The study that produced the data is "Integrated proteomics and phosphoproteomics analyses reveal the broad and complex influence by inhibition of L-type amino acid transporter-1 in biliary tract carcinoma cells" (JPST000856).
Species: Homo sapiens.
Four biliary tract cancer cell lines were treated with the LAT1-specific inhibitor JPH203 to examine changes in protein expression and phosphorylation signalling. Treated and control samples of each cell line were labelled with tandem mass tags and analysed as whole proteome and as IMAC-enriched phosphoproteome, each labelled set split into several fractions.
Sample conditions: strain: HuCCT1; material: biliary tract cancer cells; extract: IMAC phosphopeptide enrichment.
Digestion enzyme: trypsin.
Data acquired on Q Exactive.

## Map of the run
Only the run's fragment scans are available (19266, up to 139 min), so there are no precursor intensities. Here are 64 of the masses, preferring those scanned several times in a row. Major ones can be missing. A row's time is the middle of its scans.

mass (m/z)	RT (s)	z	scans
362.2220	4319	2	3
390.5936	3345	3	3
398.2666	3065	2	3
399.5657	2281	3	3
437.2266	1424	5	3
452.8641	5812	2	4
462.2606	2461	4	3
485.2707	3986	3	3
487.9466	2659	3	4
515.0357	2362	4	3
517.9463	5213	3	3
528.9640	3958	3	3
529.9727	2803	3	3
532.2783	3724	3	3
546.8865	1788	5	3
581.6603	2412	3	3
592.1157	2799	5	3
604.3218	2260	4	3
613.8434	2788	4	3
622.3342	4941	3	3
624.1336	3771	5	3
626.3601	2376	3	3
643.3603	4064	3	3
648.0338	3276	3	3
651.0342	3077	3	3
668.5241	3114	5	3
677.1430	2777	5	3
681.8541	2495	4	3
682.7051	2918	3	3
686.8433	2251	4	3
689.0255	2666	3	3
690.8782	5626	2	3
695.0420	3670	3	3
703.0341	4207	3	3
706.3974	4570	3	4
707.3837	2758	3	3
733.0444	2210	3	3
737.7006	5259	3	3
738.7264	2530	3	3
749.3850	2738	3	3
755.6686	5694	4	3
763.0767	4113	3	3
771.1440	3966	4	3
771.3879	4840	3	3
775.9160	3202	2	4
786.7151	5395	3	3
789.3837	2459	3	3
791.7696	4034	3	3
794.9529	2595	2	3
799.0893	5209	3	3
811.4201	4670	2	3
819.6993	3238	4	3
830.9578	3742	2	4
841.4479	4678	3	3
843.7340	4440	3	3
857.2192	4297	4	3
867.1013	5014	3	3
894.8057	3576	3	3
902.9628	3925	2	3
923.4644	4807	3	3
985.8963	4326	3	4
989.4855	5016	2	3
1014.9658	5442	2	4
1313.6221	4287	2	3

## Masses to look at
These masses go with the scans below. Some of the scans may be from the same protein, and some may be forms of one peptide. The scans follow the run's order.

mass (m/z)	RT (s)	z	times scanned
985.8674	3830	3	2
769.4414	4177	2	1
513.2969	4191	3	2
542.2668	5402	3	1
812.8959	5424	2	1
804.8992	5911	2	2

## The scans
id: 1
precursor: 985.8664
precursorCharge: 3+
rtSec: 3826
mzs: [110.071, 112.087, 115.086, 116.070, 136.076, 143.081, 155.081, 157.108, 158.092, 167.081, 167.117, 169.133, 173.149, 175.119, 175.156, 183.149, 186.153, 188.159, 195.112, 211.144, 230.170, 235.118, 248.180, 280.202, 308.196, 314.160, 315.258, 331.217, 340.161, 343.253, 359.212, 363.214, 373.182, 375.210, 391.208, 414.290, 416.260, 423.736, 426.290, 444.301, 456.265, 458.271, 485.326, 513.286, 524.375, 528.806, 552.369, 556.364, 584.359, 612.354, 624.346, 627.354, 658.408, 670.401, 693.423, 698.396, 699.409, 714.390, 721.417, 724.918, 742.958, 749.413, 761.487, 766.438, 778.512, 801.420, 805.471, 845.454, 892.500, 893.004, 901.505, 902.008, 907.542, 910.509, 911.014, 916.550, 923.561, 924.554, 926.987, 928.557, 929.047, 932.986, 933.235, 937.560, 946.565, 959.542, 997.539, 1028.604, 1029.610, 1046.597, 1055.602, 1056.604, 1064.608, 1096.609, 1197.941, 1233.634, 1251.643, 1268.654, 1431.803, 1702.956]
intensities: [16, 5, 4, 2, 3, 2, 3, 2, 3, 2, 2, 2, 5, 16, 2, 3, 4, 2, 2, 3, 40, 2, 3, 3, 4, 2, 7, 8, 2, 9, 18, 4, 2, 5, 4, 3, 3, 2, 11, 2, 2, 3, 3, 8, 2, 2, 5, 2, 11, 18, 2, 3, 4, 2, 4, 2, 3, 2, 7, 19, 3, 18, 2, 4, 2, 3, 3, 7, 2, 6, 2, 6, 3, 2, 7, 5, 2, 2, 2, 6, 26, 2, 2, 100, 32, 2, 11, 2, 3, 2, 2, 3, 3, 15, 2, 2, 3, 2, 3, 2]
Plausible peptides: {"(tmt)-EPGVHPPIPPK(tmt)PSS(ph)PVSSPNQLR": "80%", "(tmt)-EPGVHPPIPPK(tmt)PS(ph)SPVSSPNQLR": "15%"}
Too few site-determining ions to place the modification firmly.
Source protein: Sciellin (SCEL, O95171)
Identified fragments, assuming the first:
- 175.119: y1+
- 416.260: y3+
- 627.354: y5+
- 714.390: y6+
- 801.420: y7+
- 997.539: y9+
- 359.212: b1+
- 456.265: b2+
- 513.286: b3+
- 612.354: b4+
- 749.413: b5+
- 375.210: b5++
- 423.736: b6++
- 1056.604: b8+
- 528.806: b8++
- 157.108: y1-H2O+
- 158.092: y1-NH3+
- 901.505: y15-H3PO4++
- 331.217: a1+
- 584.359: a4+
- 721.417: a5+
- 1028.604: a8+
- 308.196: int PPI
- 340.161: int PNQ
- 391.208: int PGVH
- 552.369: int PPK(tmt)
- 110.071: immonium H
- 112.087: immonium R-NH3
- 230.170: whole tag
- 1029.610: a8+ 13C

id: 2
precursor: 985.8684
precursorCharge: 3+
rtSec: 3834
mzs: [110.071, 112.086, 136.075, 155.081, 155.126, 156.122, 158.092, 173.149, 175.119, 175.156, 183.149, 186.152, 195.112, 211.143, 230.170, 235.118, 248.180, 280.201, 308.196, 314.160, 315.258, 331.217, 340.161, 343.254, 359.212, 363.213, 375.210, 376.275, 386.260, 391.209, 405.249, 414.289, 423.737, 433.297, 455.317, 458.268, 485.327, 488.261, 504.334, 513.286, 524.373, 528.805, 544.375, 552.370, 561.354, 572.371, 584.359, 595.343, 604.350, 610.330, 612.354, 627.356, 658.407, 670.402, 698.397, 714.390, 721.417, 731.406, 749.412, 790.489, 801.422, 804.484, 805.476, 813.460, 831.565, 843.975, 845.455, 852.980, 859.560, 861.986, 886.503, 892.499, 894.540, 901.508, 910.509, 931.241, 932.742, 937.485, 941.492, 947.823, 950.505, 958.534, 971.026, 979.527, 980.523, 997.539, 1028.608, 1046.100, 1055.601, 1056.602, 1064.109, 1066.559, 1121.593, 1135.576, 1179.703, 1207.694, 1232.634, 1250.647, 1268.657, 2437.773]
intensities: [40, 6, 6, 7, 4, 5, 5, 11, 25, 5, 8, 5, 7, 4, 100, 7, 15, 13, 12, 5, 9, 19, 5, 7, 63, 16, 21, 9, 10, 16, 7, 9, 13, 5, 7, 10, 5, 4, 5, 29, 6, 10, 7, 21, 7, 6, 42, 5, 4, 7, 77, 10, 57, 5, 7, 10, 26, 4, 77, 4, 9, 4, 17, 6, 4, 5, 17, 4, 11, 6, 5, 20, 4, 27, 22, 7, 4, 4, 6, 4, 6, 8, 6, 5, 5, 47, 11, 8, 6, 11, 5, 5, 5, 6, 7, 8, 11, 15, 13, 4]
Plausible peptides: {"(tmt)-EPGVHPPIPPK(tmt)PSS(ph)PVSSPNQLR": "95%"}
Source protein: Sciellin (SCEL, O95171)
Identified fragments:
- 175.119: y1+
- 627.356: y5+
- 714.390: y6+
- 801.422: y7+
- 997.539: y9+
- 950.505: y15++
- 359.212: b1+
- 513.286: b3+
- 612.354: b4+
- 749.412: b5+
- 375.210: b5++
- 423.737: b6++
- 1056.602: b8+
- 528.805: b8++
- 804.484: b11++
- 1121.593: b17++
- 158.092: y1-NH3+
- 610.330: y5-NH3+
- 979.527: y9-H2O+
- 980.523: y9-NH3+
- 1066.559: y10-H3PO4+
- 852.980: y14-H3PO4++
- 901.508: y15-H3PO4++
- 941.492: y15-H2O++
- 731.406: b5-H2O+
- 971.026: b14-H2O++
- 331.217: a1+
- 584.359: a4+
- 721.417: a5+
- 1028.608: a8+
- 155.081: int PG
- 183.149: int PI-CO
- 195.112: int PP
- 211.143: int PI
- 235.118: int HP
- 308.196: int PPI
- 340.161: int PNQ
- 391.209: int PGVH
- 405.249: int PPIP
- 455.317: int PK(tmt)
- 488.261: int PGVHP
- 552.370: int PPK(tmt)
- 859.560: int PPIPPK(tmt)
- 110.071: immonium H
- 112.086: immonium R-NH3
- 230.170: whole tag

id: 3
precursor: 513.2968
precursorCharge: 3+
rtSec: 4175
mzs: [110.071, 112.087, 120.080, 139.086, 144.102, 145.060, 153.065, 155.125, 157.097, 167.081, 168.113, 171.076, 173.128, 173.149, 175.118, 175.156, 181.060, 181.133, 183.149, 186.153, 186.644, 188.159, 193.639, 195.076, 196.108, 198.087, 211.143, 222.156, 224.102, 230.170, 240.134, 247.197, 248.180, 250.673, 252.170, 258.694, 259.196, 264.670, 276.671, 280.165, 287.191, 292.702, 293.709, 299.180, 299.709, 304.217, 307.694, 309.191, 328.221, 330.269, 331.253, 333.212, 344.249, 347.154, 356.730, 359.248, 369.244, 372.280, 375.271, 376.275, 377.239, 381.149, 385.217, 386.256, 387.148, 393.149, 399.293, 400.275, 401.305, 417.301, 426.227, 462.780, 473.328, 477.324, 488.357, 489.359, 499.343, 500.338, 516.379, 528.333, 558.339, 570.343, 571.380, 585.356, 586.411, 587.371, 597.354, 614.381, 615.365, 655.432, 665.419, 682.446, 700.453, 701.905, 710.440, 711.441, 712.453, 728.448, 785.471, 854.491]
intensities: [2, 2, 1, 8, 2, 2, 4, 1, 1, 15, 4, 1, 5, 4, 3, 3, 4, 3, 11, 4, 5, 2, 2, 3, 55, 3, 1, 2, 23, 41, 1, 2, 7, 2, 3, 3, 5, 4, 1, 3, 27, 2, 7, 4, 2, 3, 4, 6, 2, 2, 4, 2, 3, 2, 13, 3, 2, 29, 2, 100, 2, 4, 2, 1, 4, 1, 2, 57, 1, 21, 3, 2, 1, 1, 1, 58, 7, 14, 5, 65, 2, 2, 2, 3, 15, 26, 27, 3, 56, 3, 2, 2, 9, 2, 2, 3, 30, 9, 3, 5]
Plausible peptides: {"(tmt)-GIQSLGS(ph)PIK(tmt)": "99%"}
Source protein: Sciellin (SCEL, O95171)
Identified fragments:
- 376.275: y1+
- 489.359: y2+
- 586.411: y3+
- 293.709: y3++
- 287.191: b1+
- 400.275: b2+
- 528.333: b3+
- 615.365: b4+
- 728.448: b5+
- 785.471: b6+
- 359.248: y1-NH3+
- 655.432: y4-H3PO4+
- 328.221: y4-H3PO4++
- 712.453: y5-H3PO4+
- 356.730: y5-H3PO4++
- 597.354: b4-H2O+
- 710.440: b5-H2O+
- 854.491: b7-H3PO4+
- 259.196: a1+
- 372.280: a2+
- 500.338: a3+
- 587.371: a4+
- 700.453: a5+
- 183.149: int PI-CO
- 211.143: int PI
- 230.170: whole tag

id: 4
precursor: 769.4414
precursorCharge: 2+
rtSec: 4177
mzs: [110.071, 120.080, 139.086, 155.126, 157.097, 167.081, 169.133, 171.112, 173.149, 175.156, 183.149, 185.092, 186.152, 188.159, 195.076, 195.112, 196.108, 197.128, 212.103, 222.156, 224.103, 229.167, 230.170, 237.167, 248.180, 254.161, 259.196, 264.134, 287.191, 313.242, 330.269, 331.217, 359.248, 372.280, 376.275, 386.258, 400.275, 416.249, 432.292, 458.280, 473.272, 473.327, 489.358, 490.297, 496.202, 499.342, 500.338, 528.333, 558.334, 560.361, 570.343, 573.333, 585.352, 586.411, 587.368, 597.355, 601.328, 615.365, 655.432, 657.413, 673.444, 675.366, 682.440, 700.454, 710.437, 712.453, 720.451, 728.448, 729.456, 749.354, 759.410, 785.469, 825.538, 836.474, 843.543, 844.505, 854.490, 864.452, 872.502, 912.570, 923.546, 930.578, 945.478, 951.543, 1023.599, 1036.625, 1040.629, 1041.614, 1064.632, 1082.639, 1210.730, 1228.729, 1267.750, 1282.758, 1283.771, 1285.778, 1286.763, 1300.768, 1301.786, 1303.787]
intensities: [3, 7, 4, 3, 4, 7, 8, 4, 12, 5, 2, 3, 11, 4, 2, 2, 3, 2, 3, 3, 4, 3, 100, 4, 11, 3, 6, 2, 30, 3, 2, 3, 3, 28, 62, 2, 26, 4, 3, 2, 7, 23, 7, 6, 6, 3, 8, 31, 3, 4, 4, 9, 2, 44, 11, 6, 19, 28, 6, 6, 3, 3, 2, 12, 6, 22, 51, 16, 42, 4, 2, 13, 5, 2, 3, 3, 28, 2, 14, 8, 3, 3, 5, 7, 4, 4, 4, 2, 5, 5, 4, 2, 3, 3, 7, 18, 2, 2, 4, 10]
Same neutral mass as scan 3, in a different charge state and at about the same time. Recurring here: scan 3's b2+, b3+, b4+, b5+, b6+, y1+, y2+ and y3+.
Plausible peptides: {"(tmt)-GIQSLGS(ph)PIK(tmt)": "99%"}
Source protein: Sciellin (SCEL, O95171)
Identified fragments:
- 376.275: y1+
- 489.358: y2+
- 586.411: y3+
- 287.191: b1+
- 400.275: b2+
- 528.333: b3+
- 615.365: b4+
- 728.448: b5+
- 785.469: b6+
- 359.248: y1-NH3+
- 655.432: y4-H3PO4+
- 712.453: y5-H3PO4+
- 825.538: y6-H3PO4+
- 912.570: y7-H3PO4+
- 1040.629: y8-H3PO4+
- 597.355: b4-H2O+
- 710.437: b5-H2O+
- 854.490: b7-H3PO4+
- 951.543: b8-H3PO4+
- 1064.632: b9-H3PO4+
- 259.196: a1+
- 372.280: a2+
- 500.338: a3+
- 587.368: a4+
- 700.454: a5+
- 720.451: precursor-H3PO4++
- 171.112: int LG
- 230.170: whole tag

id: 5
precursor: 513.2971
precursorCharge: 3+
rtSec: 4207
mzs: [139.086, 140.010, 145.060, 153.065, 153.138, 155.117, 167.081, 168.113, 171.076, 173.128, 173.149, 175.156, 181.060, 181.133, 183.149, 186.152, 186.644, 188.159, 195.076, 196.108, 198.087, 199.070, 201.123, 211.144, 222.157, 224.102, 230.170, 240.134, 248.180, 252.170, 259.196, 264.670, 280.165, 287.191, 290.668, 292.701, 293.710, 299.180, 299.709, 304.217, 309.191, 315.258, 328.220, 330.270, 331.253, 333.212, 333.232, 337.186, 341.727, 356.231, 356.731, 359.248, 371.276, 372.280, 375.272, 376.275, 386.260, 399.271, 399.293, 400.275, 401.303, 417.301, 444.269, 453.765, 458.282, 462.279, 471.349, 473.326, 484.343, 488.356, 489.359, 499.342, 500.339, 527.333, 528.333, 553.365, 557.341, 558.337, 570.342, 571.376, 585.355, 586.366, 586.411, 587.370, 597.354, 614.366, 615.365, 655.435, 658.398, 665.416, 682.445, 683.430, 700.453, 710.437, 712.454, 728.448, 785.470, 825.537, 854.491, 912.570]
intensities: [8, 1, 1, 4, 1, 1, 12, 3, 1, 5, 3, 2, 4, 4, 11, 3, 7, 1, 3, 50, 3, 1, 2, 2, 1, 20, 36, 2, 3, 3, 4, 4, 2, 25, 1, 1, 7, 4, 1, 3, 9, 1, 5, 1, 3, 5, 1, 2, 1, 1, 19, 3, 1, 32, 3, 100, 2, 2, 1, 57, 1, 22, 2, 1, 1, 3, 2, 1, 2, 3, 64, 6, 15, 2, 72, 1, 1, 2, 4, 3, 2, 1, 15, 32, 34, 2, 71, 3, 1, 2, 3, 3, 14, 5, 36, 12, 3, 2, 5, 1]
The same precursor as scan 3. The peaks in common include that scan's b3+, b4+, b5+, b6+, y1+, y2+, y3+ and y3++.
Plausible peptides: {"(tmt)-GIQSLGS(ph)PIK(tmt)": "99%"}
Source protein: Sciellin (SCEL, O95171)
Identified fragments:
- 376.275: y1+
- 489.359: y2+
- 586.411: y3+
- 293.710: y3++
- 287.191: b1+
- 400.275: b2+
- 528.333: b3+
- 615.365: b4+
- 728.448: b5+
- 785.470: b6+
- 359.248: y1-NH3+
- 471.349: y2-H2O+
- 655.435: y4-H3PO4+
- 328.220: y4-H3PO4++
- 712.454: y5-H3PO4+
- 356.731: y5-H3PO4++
- 825.537: y6-H3PO4+
- 912.570: y7-H3PO4+
- 597.354: b4-H2O+
- 710.437: b5-H2O+
- 854.491: b7-H3PO4+
- 259.196: a1+
- 372.280: a2+
- 500.339: a3+
- 587.370: a4+
- 700.453: a5+
- 173.128: int SL-CO
- 183.149: int PI-CO
- 201.123: int SL
- 211.144: int PI
- 230.170: whole tag

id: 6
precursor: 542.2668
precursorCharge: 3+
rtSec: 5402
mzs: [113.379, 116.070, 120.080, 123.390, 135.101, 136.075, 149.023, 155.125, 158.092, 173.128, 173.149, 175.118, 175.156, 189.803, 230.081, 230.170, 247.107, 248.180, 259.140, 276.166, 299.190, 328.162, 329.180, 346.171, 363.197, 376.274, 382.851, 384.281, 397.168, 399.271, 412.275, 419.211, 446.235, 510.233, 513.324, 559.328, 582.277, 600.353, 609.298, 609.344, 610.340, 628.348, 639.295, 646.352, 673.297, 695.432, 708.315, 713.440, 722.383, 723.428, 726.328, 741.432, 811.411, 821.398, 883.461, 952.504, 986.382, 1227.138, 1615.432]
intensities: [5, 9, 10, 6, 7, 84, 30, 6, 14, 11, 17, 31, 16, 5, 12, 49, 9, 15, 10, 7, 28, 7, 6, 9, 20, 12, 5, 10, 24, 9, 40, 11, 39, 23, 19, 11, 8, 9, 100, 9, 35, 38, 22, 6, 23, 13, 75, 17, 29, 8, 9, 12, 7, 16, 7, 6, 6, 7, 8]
Plausible peptides: {"(tmt)-S(ph)LESLIYM(ox)STR": "99%"}
Source protein: Sciellin (SCEL, O95171)
Identified fragments:
- 175.118: y1+
- 276.166: y2+
- 363.197: y3+
- 510.233: y4+
- 673.297: y5+
- 397.168: b1+
- 639.295: b3+
- 726.328: b4+
- 158.092: y1-NH3+
- 259.140: y2-NH3+
- 346.171: y3-NH3+
- 446.235: y4-CH4SO+
- 247.107: y4-NH3++
- 609.298: y5-CH4SO+
- 722.383: y6-CH4SO+
- 412.275: b2-H3PO4+
- 628.348: b4-H3PO4+
- 708.315: b4-H2O+
- 741.432: b5-H3PO4+
- 821.398: b5-H2O+
- 136.075: immonium Y
- 230.170: whole tag

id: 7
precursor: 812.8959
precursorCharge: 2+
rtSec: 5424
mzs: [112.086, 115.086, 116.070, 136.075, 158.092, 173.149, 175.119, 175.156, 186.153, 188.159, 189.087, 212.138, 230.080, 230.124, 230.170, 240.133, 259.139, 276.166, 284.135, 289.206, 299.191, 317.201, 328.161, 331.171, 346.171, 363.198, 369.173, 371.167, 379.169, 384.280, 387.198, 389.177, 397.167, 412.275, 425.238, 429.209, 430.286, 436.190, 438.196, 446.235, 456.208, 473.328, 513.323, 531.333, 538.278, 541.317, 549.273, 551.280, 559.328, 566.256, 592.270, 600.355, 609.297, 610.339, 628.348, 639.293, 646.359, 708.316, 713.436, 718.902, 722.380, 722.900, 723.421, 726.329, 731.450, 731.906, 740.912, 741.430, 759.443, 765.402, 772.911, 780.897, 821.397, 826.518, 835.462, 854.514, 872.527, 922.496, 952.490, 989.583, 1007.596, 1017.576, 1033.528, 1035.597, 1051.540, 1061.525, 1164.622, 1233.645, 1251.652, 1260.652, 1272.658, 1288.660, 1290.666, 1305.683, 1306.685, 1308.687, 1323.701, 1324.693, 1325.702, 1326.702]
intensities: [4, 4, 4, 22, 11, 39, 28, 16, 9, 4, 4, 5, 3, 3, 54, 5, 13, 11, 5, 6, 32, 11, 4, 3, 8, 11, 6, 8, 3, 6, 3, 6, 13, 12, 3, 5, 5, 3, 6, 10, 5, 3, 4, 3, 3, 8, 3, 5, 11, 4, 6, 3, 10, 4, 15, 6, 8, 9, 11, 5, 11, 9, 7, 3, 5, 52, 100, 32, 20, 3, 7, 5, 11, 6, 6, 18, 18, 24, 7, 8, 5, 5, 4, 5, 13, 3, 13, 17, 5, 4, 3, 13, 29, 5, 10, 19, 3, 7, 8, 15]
Same neutral mass as scan 6, at another charge and at about the same time. Recurring here: that scan's b1+, b3+, b4+, y1+, y2+ and y3+.
Plausible peptides: {"(tmt)-S(ph)LESLIYM(ox)STR": "95%"}
Source protein: Sciellin (SCEL, O95171)
Identified fragments:
- 175.119: y1+
- 276.166: y2+
- 363.198: y3+
- 397.167: b1+
- 639.293: b3+
- 726.329: b4+
- 952.490: b6+
- 158.092: y1-NH3+
- 259.139: y2-NH3+
- 346.171: y3-NH3+
- 446.235: y4-CH4SO+
- 609.297: y5-CH4SO+
- 722.380: y6-CH4SO+
- 835.462: y7-CH4SO+
- 922.496: y8-CH4SO+
- 1051.540: y9-CH4SO+
- 549.273: y9-H2O++
- 412.275: b2-H3PO4+
- 541.317: b3-H3PO4+
- 628.348: b4-H3PO4+
- 708.316: b4-H2O+
- 741.430: b5-H3PO4+
- 821.397: b5-H2O+
- 854.514: b6-H3PO4+
- 1017.576: b7-H3PO4+
- 1164.622: b8-H3PO4+
- 1251.652: b9-H3PO4+
- 369.173: a1+
- 780.897: precursor-CH4SO++
- 112.086: immonium R-NH3
- 136.075: immonium Y
- 230.170: whole tag

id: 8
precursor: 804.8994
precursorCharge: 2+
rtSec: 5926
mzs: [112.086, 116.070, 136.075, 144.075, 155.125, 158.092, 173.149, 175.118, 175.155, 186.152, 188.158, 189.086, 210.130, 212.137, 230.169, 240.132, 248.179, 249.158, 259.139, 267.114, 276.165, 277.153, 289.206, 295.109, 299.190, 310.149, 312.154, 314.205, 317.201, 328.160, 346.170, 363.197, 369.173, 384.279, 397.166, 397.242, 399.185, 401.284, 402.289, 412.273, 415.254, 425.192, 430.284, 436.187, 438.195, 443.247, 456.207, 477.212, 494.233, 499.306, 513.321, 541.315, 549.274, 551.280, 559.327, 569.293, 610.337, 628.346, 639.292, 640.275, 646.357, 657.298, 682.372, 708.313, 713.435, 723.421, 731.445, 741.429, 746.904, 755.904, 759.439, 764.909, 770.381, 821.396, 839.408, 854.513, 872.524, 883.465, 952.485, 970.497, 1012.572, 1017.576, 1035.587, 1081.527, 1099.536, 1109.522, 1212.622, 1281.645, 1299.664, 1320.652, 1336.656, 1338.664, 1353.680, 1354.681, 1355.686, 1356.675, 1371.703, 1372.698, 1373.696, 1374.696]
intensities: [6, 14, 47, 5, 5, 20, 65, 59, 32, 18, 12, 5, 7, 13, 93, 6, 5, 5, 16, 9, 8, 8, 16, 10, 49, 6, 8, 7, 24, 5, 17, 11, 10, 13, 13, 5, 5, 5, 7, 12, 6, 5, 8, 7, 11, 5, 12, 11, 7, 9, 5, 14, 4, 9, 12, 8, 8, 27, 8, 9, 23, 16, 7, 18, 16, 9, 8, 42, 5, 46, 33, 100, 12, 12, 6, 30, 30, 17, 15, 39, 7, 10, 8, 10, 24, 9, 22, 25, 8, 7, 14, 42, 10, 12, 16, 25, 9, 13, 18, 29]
Compared with scan 7, the neutral mass is about 15.99 Da lighter. The peaks in common include scan 7's b1+, b3+, b6+, y1+, y2+ and y3+.
Plausible peptides: {"(tmt)-S(ph)LESLIYMSTR": "99%"}
Source protein: Sciellin (SCEL, O95171)
Identified fragments:
- 175.118: y1+
- 276.165: y2+
- 363.197: y3+
- 494.233: y4+
- 657.298: y5+
- 770.381: y6+
- 883.465: y7+
- 970.497: y8+
- 1099.536: y9+
- 1212.622: y10+
- 397.166: b1+
- 639.292: b3+
- 839.408: b5+
- 952.485: b6+
- 158.092: y1-NH3+
- 259.139: y2-NH3+
- 346.170: y3-NH3+
- 477.212: y4-NH3+
- 640.275: y5-NH3+
- 1081.527: y9-H2O+
- 412.273: b2-H3PO4+
- 541.315: b3-H3PO4+
- 628.346: b4-H3PO4+
- 708.313: b4-H2O+
- 741.429: b5-H3PO4+
- 821.396: b5-H2O+
- 854.513: b6-H3PO4+
- 1017.576: b7-H3PO4+
- 369.173: a1+
- 755.904: precursor-H3PO4++
- 314.205: int SLI
- 443.247: int LESL
- 112.086: immonium R-NH3
- 136.075: immonium Y
- 230.169: whole tag

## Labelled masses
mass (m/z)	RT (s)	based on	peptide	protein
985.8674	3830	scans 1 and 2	(tmt)-EPGVHPPIPPK(tmt)PSS(ph)PVSSPNQLR	SCEL
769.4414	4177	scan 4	(tmt)-GIQSLGS(ph)PIK(tmt)	SCEL
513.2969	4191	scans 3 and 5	(tmt)-GIQSLGS(ph)PIK(tmt)	SCEL
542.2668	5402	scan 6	(tmt)-S(ph)LESLIYM(ox)STR	SCEL
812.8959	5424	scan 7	(tmt)-S(ph)LESLIYM(ox)STR	SCEL
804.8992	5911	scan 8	(tmt)-S(ph)LESLIYMSTR	SCEL

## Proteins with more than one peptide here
- Scans 1, 2, 3, 4, 5, 6, 7 and 8: 3 peptides of Sciellin (SCEL, O95171). These scans cover residues 183-205, 289-299 and 306-315 of its 688 residues.